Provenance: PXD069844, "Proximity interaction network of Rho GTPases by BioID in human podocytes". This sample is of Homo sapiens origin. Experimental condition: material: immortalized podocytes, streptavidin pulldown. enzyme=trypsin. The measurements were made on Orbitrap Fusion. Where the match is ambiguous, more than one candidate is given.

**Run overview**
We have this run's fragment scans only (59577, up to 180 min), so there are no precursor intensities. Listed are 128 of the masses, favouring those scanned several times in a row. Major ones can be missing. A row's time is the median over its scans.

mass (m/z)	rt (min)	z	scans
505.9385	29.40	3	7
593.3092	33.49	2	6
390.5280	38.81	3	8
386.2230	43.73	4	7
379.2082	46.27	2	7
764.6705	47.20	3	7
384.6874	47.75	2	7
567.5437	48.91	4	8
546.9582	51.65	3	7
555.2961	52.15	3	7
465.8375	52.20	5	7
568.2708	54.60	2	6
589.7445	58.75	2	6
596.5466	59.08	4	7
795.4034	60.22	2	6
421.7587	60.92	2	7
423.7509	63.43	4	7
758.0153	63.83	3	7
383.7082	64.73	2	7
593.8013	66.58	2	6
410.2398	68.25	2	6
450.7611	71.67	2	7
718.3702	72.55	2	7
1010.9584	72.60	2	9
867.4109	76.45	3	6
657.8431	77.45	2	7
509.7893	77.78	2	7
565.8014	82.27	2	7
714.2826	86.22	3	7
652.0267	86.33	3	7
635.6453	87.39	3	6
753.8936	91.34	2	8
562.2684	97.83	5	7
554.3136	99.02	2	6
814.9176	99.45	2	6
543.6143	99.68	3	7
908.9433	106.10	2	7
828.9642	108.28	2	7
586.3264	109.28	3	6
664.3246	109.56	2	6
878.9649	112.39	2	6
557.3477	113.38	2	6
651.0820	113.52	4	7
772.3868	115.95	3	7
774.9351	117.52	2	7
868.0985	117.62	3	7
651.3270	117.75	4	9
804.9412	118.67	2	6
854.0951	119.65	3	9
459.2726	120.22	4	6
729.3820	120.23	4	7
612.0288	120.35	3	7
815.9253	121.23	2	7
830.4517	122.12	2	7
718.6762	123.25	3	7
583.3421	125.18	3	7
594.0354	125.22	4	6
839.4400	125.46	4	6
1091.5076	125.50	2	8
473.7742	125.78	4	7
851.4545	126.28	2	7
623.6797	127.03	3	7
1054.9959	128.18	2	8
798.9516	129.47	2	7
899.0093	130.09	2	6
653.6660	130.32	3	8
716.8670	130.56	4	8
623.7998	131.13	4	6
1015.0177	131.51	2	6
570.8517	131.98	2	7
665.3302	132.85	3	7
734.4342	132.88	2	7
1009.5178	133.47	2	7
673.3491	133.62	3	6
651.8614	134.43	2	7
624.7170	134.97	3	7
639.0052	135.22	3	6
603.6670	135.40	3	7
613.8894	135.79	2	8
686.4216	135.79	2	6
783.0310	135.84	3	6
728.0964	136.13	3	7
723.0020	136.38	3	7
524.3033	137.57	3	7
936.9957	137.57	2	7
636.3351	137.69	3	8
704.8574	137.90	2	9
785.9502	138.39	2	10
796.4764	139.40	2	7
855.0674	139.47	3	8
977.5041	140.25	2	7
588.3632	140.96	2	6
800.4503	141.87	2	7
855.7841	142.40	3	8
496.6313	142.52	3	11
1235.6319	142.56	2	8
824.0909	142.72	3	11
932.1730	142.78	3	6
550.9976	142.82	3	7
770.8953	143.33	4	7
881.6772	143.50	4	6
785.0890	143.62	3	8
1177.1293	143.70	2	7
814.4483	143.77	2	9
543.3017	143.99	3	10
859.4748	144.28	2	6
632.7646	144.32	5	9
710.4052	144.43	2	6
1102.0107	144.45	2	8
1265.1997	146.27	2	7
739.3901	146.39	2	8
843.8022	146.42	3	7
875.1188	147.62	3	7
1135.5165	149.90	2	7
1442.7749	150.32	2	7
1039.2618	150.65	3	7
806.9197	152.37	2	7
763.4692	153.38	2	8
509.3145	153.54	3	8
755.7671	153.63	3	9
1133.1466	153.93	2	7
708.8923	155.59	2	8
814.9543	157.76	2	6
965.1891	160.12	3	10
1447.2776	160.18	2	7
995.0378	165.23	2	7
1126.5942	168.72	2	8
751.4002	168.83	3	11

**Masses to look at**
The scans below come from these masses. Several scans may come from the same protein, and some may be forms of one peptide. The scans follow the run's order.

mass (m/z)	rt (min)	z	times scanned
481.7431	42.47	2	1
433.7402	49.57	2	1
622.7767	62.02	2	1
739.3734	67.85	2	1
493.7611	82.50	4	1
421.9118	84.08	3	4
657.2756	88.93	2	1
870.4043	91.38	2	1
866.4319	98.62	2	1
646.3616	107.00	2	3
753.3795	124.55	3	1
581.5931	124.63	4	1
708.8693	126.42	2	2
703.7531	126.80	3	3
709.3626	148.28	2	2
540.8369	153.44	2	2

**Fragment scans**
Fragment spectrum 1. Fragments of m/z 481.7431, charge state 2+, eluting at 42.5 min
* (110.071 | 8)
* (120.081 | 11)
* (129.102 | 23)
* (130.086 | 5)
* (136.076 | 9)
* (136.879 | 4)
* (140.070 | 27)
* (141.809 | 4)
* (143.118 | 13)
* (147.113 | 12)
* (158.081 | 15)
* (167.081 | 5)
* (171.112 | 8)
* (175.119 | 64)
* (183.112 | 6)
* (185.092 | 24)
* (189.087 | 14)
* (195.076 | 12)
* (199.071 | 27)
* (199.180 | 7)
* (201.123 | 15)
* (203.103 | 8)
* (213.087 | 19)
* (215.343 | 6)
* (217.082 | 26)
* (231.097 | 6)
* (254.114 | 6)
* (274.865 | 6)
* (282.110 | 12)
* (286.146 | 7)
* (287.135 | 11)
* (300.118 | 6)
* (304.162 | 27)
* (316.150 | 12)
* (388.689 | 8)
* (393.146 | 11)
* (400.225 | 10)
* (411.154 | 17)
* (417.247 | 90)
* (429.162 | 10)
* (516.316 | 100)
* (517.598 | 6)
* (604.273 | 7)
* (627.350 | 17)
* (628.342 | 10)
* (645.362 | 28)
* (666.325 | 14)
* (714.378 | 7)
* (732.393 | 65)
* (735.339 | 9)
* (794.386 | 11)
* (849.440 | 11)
Sequence: ETSEVLER (confident, 99%)
From: Phosphatase and actin regulator 4 (PHACTR4, Q8IZ21)
Explained peaks: y1 175.119 | y2 304.162 | y3 417.247 | y4 516.316 | y5 645.362 | y6 732.393 | b2 231.097 | y2-NH3 287.135 | y3-NH3 400.225 | y5-H2O 627.350 | y6-H2O 714.378 | b2-H2O 213.087 | b3-H2O 300.118 | b4-H2O 429.162 | a2 203.103 | int TS 189.087 | int SE-H2O 199.071 | int SE 217.082 | int SEV 316.150

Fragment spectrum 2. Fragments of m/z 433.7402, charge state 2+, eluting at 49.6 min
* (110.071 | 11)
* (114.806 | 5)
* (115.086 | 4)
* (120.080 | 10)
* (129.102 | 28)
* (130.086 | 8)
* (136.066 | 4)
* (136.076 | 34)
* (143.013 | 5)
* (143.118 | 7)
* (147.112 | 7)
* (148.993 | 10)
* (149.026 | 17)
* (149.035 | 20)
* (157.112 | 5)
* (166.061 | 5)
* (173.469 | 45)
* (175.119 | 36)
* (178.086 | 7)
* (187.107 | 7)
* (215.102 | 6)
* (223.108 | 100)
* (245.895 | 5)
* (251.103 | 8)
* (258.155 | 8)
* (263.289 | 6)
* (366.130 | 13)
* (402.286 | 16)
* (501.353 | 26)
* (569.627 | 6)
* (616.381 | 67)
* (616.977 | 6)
Sequence: YSDVRVK (fairly confident, 90%)
From: Histone deacetylase complex subunit SAP130 (SAP130, Q9H0E3)
Explained peaks: y1 147.112 | y3 402.286 | y4 501.353 | y5 616.381 | b2 251.103 | b3 366.130 | y1-H2O 129.102 | y1-NH3 130.086 | a2 223.108 | int DV-CO 187.107 | int DV 215.102 | imm. Y 136.076

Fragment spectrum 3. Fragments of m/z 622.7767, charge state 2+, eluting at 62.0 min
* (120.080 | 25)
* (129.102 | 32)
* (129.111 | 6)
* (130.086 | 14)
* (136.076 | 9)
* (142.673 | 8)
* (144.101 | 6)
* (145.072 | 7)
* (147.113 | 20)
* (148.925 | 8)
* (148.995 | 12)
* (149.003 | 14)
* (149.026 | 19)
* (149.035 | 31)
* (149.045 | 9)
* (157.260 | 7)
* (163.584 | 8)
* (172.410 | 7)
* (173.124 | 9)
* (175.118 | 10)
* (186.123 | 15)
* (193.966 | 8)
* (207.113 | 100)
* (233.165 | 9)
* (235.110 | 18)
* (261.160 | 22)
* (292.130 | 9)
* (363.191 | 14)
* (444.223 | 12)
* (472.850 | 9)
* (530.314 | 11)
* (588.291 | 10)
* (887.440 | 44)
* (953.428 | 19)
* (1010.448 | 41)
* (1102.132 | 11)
Sequence: SFGSTC(+58.01)QLSEK (fairly confident, 90%)
From: DNA topoisomerase 2-alpha (TOP2A, P11388)
Explained peaks: y1 147.113 | y3 363.191 | y8 953.428 | y9 1010.448 | b2 235.110 | b3 292.130 | y1-H2O 129.102 | y1-NH3 130.086 | a2 207.113 | imm. F 120.080

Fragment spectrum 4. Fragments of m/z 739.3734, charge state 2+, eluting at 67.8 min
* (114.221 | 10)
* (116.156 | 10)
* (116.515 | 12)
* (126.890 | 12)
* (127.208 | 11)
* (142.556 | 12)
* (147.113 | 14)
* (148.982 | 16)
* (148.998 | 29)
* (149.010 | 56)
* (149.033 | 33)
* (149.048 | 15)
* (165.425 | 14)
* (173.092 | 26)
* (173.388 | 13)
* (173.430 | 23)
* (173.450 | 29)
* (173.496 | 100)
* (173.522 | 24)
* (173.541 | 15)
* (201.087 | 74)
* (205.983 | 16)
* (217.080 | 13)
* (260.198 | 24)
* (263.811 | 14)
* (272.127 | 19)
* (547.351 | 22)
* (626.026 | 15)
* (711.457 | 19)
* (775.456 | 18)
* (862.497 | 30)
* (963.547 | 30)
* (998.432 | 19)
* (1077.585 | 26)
Sequence: AEAENTSEVSTVLK (confident, 99%)
From: Serine/threonine-protein kinase N1 (PKN1, Q16512)
Explained peaks: y1 147.113 | y2 260.198 | y5 547.351 | y7 775.456 | y8 862.497 | y9 963.547 | y10 1077.585 | b2 201.087 | b3 272.127 | a2 173.092

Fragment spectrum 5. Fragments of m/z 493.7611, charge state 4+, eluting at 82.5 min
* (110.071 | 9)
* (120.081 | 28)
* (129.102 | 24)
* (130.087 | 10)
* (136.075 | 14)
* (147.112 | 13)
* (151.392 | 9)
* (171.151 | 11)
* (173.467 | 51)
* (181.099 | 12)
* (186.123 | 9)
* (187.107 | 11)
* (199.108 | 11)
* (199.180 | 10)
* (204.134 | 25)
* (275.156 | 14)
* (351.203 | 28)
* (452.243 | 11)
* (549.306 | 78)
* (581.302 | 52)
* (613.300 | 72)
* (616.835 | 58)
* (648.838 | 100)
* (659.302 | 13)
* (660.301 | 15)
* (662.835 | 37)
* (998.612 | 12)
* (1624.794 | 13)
Sequence: M(+15.99)QYNRRFVNVVPTFGK (fairly confident, 90%)
From: Ubiquitin-like FUBI-ribosomal protein eS30 fusion protein (FAU, P62861)
Explained peaks: y1 147.112 | y2 204.134 | y3 351.203 | y5 549.306 | y5++ 275.156 | b9++ 613.300 | b10++ 662.835 | y1-H2O 129.102 | y1-NH3 130.087 | y2-H2O 186.123 | y2-NH3 187.107 | int PT-H2O 181.099 | int PT 199.108 | imm. F 120.081 | imm. Y 136.075

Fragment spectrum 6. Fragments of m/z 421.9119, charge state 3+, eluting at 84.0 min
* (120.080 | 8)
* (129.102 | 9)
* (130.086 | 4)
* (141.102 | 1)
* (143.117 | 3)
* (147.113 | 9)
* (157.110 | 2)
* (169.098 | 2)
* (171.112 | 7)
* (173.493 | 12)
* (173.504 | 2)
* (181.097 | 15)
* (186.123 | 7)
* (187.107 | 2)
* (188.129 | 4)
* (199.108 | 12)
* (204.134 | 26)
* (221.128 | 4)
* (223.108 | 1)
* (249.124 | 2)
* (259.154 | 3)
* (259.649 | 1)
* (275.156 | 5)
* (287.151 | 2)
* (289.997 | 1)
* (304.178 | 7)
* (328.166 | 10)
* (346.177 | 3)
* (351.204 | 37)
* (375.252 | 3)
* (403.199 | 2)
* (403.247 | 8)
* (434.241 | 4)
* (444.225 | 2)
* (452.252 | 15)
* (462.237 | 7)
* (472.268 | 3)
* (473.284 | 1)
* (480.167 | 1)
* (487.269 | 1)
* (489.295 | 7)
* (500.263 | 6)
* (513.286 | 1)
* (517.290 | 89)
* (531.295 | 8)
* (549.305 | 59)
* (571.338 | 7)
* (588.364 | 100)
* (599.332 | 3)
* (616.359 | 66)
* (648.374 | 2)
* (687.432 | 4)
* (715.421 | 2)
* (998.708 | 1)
Compared with scan 5, this peptide measures about 708.30 Da lighter. Shared peaks include scan 5's y1, y2, y3, y5 and y5++.
Sequence: RFVNVVPTFGK (confident, 99%)
From: Ubiquitin-like FUBI-ribosomal protein eS30 fusion protein (FAU, P62861)
Explained peaks: y1 147.113 | y2 204.134 | y3 351.204 | y4 452.252 | y5 549.305 | y5++ 275.156 | y6 648.374 | b2 304.178 | b3 403.247 | b4 517.290 | b5 616.359 | b6 715.421 | y1-H2O 129.102 | y1-NH3 130.086 | y2-H2O 186.123 | y2-NH3 187.107 | y4-H2O 434.241 | y5-H2O 531.295 | y9-NH3++ 472.268 | b2-NH3 287.151 | b4-NH3 500.263 | b5-NH3 599.332 | a3 375.252 | a4 489.295 | a5 588.364 | a6 687.432 | int PT-CO 171.112 | int PT-H2O 181.097 | int PT 199.108 | int TF-CO 221.128 | int TF 249.124 | int PTF-H2O 328.166 | int PTF 346.177 | int PTFG 403.199 | imm. F 120.080

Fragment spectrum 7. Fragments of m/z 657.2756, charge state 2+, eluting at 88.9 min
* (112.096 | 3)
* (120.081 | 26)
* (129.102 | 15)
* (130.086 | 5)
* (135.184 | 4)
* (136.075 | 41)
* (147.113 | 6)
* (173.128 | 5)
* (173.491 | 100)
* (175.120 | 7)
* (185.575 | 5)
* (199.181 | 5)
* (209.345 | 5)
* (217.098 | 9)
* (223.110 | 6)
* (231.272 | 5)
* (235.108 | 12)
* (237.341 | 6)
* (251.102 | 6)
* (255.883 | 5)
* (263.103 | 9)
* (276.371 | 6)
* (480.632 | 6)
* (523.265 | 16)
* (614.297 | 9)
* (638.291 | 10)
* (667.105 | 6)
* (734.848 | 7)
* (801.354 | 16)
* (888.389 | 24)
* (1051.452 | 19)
Sequence: FDYSYDNSFR (confident, 99%)
From: Teneurin-3 (TENM3, Q9P273)
Explained peaks: y1 175.120 | y4 523.265 | y5 638.291 | y6 801.354 | y7 888.389 | y8 1051.452 | b2 263.103 | a2 235.108 | int YS-CO 223.110 | int YS 251.102 | imm. F 120.081 | imm. Y 136.075

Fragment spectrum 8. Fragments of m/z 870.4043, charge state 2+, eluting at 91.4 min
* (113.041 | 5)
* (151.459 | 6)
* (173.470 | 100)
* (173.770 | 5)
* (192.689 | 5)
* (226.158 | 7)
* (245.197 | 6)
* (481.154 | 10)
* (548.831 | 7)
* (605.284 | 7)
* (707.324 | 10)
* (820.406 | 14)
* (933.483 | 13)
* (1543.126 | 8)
Sequence: NSTEC(+58.01)TLILTEGDSAK (tentative, 60%)
From: DNA topoisomerase 2-alpha (TOP2A, P11388), if the peptide is right
Explained peaks: y7 707.324 | y8 820.406 | y9 933.483

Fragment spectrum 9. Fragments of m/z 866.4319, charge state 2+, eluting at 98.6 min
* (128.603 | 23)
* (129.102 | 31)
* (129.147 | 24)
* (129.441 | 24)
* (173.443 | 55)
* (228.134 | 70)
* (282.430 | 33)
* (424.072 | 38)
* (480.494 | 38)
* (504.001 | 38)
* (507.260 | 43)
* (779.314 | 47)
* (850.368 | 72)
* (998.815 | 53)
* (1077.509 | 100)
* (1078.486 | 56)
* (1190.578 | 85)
Sequence: VQTNVLNIANEDC(+58.01)IK (fairly confident, 90%)
From: Teneurin-3 (TENM3, Q9P273)
Explained peaks: y6 779.314 | y7 850.368 | y9 1077.509 | y10 1190.578 | b2 228.134 | y1-H2O 129.102

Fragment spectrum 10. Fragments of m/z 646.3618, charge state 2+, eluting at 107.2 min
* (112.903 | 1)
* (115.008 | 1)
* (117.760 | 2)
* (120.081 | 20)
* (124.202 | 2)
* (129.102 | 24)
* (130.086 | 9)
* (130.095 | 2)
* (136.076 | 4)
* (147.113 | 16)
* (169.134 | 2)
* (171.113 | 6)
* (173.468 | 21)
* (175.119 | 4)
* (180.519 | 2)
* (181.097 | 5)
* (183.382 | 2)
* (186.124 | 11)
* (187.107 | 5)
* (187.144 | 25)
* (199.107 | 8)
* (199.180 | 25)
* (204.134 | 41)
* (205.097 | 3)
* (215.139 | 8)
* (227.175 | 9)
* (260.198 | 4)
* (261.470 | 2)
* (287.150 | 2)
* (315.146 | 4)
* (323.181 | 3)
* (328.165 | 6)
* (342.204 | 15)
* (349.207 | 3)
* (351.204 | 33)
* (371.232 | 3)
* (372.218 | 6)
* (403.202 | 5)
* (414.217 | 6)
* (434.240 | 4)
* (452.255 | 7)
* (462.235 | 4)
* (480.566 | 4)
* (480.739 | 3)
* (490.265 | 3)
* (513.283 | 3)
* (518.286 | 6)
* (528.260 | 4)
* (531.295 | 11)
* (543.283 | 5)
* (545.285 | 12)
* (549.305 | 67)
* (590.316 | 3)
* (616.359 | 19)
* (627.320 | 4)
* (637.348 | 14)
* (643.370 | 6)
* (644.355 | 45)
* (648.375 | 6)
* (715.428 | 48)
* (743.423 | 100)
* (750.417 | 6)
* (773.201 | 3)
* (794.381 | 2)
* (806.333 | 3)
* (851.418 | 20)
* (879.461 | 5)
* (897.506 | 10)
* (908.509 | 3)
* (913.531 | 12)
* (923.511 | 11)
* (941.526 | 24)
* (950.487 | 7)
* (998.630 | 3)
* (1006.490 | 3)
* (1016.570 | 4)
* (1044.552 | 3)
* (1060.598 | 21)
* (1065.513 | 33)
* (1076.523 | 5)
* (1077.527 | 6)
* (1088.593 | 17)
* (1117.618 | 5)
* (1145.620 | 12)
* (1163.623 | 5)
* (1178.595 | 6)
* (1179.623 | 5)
Compared with scan 6, this peptide measures about 28.00 Da heavier. Shared peaks include scan 6's y1, y2, y3, y4, y5 and y6. Shifted by that mass: that scan's b4 to 545.285, b5 to 644.355, b6 to 743.423.
Sequence: (+27.99)-RFVNVVPTFGK (leaning, 80%)
From: Ubiquitin-like FUBI-ribosomal protein eS30 fusion protein (FAU, P62861), if the peptide is right
Explained peaks: y1 147.113 | y2 204.134 | y3 351.204 | y4 452.255 | y5 549.305 | y6 648.375 | b4 545.285 | b5 644.355 | b6 743.423 | b6++ 372.218 | b8 941.526 | b9 1088.593 | b10 1145.620 | y1-H2O 129.102 | y1-NH3 130.086 | y2-H2O 186.124 | y2-NH3 187.107 | y4-H2O 434.240 | y5-H2O 531.295 | b2-NH3 315.146 | b3-NH3 414.217 | b4-NH3 528.260 | b8-H2O 923.511 | a5 616.359 | a6 715.428 | a8 913.531 | a9 1060.598 | a10 1117.618 | int PT-CO 171.113 | int PT-H2O 181.097 | int PT 199.107 | int FG 205.097 | int PTFG 403.202 | imm. F 120.081

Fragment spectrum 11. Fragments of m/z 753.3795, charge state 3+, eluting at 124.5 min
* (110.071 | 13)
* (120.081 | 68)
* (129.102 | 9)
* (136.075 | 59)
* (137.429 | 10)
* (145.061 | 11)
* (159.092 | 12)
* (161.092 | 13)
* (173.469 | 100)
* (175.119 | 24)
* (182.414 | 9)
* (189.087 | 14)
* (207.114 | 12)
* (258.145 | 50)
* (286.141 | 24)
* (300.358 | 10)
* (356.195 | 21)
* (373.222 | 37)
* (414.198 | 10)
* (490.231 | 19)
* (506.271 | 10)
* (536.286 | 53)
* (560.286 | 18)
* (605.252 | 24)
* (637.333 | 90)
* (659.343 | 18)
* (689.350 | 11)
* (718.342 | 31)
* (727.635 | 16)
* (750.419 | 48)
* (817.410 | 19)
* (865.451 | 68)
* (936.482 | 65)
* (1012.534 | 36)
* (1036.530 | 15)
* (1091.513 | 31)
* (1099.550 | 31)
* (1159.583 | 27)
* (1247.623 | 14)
Sequence: TSLGQHLQFFYADLTYPTR (confident, 99%)
From: Teneurin-3 (TENM3, Q9P273)
Explained peaks: y1 175.119 | y3 373.222 | y4 536.286 | y5 637.333 | y6 750.419 | y8 936.482 | y9 1099.550 | b2 189.087 | b8 865.451 | b9 1012.534 | b10 1159.583 | y3-NH3 356.195 | a2 161.092 | int SLG 258.145 | imm. H 110.071 | imm. F 120.081 | imm. Y 136.075

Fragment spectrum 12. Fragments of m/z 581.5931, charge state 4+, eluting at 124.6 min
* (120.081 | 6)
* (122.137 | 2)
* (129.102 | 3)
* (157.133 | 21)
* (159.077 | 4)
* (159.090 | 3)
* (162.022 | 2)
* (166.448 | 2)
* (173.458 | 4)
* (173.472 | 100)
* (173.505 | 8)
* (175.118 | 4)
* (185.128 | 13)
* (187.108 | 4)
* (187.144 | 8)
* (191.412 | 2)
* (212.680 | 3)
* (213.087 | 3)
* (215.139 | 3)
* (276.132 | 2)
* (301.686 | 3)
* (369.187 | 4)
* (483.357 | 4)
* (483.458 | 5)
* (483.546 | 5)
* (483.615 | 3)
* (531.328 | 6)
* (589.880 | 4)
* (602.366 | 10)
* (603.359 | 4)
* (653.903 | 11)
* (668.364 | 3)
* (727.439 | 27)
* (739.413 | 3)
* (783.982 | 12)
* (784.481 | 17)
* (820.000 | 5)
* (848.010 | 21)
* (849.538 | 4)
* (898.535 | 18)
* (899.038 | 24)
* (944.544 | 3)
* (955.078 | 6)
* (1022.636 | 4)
Sequence: ALETLTGALFQRPPLIAAVK(+58.01)R (leaning, 70%)
From: H/ACA ribonucleoprotein complex subunit DKC1 (DKC1, O60832), if the peptide is right
Explained peaks: y1 175.118 | y4 531.328 | y5 602.366 | y5++ 301.686 | y9 1022.636 | y10++ 589.880 | y11++ 653.903 | y12++ 727.439 | y13++ 783.982 | y15++ 848.010 | y16++ 898.535 | y17++ 955.078 | b2 185.128 | b7-H2O 668.364 | b14-H2O++ 739.413 | a2 157.133 | int TG 159.077 | int TL-CO 187.144 | int TL 215.139 | imm. F 120.081 | y13++ M+1 784.481 | y16++ M+1 899.038

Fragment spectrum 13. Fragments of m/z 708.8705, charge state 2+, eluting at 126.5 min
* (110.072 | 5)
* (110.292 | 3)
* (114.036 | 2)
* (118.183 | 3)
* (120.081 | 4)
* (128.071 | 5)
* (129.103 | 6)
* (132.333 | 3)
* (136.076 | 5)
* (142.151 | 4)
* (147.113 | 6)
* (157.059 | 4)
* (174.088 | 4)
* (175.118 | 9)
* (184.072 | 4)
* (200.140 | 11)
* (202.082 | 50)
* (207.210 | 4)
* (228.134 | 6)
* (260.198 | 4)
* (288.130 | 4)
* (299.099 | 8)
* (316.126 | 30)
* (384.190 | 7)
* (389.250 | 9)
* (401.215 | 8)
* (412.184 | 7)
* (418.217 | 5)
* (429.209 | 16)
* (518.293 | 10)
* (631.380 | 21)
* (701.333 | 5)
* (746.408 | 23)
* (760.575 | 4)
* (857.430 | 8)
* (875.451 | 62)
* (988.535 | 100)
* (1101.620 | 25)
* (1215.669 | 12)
Sequence: NSNILEDLETLR (confident, 99%)
From: Coatomer subunit delta (ARCN1, P48444)
Explained peaks: y1 175.118 | y3 389.250 | y4 518.293 | y5 631.380 | y6 746.408 | y7 875.451 | y8 988.535 | y9 1101.620 | y10 1215.669 | b2 202.082 | b3 316.126 | b4 429.209 | y7-H2O 857.430 | b2-H2O 184.072 | b3-NH3 299.099 | b4-NH3 412.184 | a2 174.088 | a3 288.130 | a4 401.215 | int NI-CO 200.140 | int NI 228.134

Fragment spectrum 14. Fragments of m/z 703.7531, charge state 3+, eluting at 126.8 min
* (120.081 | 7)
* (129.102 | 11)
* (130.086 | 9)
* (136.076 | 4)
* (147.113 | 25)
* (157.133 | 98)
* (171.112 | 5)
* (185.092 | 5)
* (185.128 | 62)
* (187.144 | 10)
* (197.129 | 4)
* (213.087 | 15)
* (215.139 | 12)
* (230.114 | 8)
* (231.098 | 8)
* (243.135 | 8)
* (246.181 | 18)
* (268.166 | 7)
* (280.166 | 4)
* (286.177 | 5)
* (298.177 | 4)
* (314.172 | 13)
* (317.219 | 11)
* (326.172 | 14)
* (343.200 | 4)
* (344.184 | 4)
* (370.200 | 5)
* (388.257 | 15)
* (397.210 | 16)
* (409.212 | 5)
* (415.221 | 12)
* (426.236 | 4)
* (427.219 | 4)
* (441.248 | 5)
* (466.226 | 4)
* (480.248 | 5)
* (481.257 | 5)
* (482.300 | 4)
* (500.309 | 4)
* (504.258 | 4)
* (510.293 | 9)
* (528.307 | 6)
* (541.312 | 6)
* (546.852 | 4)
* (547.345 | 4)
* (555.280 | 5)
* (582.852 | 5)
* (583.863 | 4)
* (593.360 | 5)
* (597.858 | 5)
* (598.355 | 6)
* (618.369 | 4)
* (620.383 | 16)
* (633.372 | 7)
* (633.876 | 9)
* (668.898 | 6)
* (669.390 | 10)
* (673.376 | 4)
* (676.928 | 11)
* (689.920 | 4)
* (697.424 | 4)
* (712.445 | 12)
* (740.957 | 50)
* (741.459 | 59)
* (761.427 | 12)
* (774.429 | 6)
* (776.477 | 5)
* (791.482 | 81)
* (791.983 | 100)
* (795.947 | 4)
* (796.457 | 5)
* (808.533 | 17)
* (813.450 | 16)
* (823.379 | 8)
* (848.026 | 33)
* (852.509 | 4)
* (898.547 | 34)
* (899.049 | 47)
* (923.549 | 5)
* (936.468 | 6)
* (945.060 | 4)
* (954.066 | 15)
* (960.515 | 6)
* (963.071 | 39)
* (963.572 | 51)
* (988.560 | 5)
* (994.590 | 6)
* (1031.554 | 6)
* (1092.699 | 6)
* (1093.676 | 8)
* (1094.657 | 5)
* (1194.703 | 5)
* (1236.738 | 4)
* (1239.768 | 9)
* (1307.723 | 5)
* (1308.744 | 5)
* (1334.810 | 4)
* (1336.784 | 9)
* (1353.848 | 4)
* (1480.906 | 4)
Sequence: ALETLTGALFQRPPLIAAVK (confident, 99%)
From: H/ACA ribonucleoprotein complex subunit DKC1 (DKC1, O60832)
Explained peaks: y1 147.113 | y2 246.181 | y3 317.219 | y4 388.257 | y8 808.533 | y10 1092.699 | y10++ 546.852 | y11 1239.768 | y11++ 620.383 | y12++ 676.928 | y13++ 712.445 | y14 1480.906 | y14++ 740.957 | y15++ 791.482 | y16++ 848.026 | y17++ 898.547 | y18++ 963.071 | b2 185.128 | b3 314.172 | b4 415.221 | b5 528.307 | y1-H2O 129.102 | y1-NH3 130.086 | y18-H2O++ 954.066 | b4-H2O 397.210 | b5-H2O 510.293 | b15-NH3++ 796.457 | b16-H2O++ 852.509 | a2 157.133 | a3 286.177 | a5 500.309 | int AV 171.112 | int TL-CO 187.144 | int TL-H2O 197.129 | int ET-H2O 213.087 | int TL 215.139 | int TGA 230.114 | int ET 231.098 | int LE 243.135 | int LET-H2O 326.172 | int LTGA 343.200 | int LET 344.184 | imm. F 120.081 | y14++ M+1 741.459 | y15++ M+1 791.983 | y17++ M+1 899.049 | y18++ M+1 963.572
Apparently also in the isolation window: RYAIC(+58.01)SALAASALPALVM(+15.99)SK [z=3] - y4 480.248 | y7 761.427 | b7 823.379 | b8 936.468

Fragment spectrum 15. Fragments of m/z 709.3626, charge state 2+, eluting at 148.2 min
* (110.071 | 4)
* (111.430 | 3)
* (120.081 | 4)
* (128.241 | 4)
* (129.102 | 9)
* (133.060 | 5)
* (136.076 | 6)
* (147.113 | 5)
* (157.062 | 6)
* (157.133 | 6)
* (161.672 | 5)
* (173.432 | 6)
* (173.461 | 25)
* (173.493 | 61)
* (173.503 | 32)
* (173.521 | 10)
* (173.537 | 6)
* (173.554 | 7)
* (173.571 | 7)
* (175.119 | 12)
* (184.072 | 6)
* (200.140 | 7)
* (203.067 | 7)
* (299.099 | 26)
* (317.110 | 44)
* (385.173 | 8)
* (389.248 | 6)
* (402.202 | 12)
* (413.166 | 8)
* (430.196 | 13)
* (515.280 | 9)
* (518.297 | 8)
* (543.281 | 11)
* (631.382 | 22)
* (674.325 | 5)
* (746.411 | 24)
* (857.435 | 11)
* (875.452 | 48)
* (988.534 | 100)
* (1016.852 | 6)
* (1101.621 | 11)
Against scan 13, the neutral mass is about 0.98 Da heavier. Shared peaks include scan 13's y1, y3, y4, y5, y6, y7, y8 and y9. Shifted by that mass: that scan's b2 to 203.067, b3 to 317.110, b4 to 430.196.
Sequence: N(+0.98)SNILEDLETLR (leaning, 80%) / NSN(+0.98)ILEDLETLR (doubtful, 15%)
Positional isomers that this scan does not fully resolve.
From: Coatomer subunit delta (ARCN1, P48444)
Explained peaks under the best match: y1 175.119 | y3 389.248 | y4 518.297 | y5 631.382 | y6 746.411 | y7 875.452 | y8 988.534 | y9 1101.621 | b2 203.067 | b3 317.110 | b4 430.196 | b5 543.281 | y7-H2O 857.435 | b3-H2O 299.099 | b4-NH3 413.166 | a4 402.202

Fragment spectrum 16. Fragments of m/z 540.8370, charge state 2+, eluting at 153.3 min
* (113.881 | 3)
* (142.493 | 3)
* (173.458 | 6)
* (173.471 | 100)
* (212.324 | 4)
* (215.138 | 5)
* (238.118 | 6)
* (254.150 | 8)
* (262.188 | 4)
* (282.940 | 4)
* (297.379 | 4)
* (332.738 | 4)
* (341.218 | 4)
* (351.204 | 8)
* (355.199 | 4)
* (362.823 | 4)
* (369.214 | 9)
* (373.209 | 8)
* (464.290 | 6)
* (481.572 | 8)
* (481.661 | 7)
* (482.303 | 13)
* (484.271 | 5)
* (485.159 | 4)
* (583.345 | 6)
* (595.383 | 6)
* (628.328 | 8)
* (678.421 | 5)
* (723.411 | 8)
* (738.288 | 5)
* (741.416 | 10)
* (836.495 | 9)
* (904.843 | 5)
Sequence: SAILPEPLLK (tentative, 60%)
From: Disks large-associated protein 2 (DLGAP2, Q9P1A6), if the peptide is right
Explained peaks: b5 482.303 | y6-H2O 678.421 | b3-H2O 254.150 | b5-H2O 464.290

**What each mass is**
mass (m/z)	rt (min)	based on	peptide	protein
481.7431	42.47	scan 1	ETSEVLER	PHACTR4
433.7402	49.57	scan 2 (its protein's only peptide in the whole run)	YSDVRVK	SAP130 (rests on one peptide)
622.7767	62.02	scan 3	SFGSTC(+58.01)QLSEK	TOP2A
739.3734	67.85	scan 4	AEAENTSEVSTVLK	PKN1
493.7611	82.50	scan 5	M(+15.99)QYNRRFVNVVPTFGK	FAU
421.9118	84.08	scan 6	RFVNVVPTFGK	FAU
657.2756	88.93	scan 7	FDYSYDNSFR	TENM3
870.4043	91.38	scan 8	NSTEC(+58.01)TLILTEGDSAK (uncertain)	TOP2A, if the peptide is right
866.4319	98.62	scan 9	VQTNVLNIANEDC(+58.01)IK	TENM3
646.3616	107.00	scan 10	(+27.99)-RFVNVVPTFGK (uncertain)	FAU, if the peptide is right
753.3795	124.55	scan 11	TSLGQHLQFFYADLTYPTR	TENM3
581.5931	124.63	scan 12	ALETLTGALFQRPPLIAAVK(+58.01)R (uncertain)	DKC1, if the peptide is right
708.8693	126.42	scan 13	NSNILEDLETLR	ARCN1
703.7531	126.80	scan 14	ALETLTGALFQRPPLIAAVK	DKC1
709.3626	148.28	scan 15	N(+0.98)SNILEDLETLR (site uncertain)	ARCN1
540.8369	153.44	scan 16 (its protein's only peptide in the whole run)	SAILPEPLLK (uncertain)	DLGAP2, if the peptide is right (rests on one peptide)

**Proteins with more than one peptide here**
- Scans 5 and 6: 2 peptides of Ubiquitin-like FUBI-ribosomal protein eS30 fusion protein (FAU, P62861). These scans cover residues 110-125 of its 133 residues. Scan 10 may belong here too.
- Scans 7, 9 and 11: 3 peptides of Teneurin-3 (TENM3, Q9P273). These scans cover residues 2017-2026, 2240-2258 and 2509-2523 of its 2699 residues.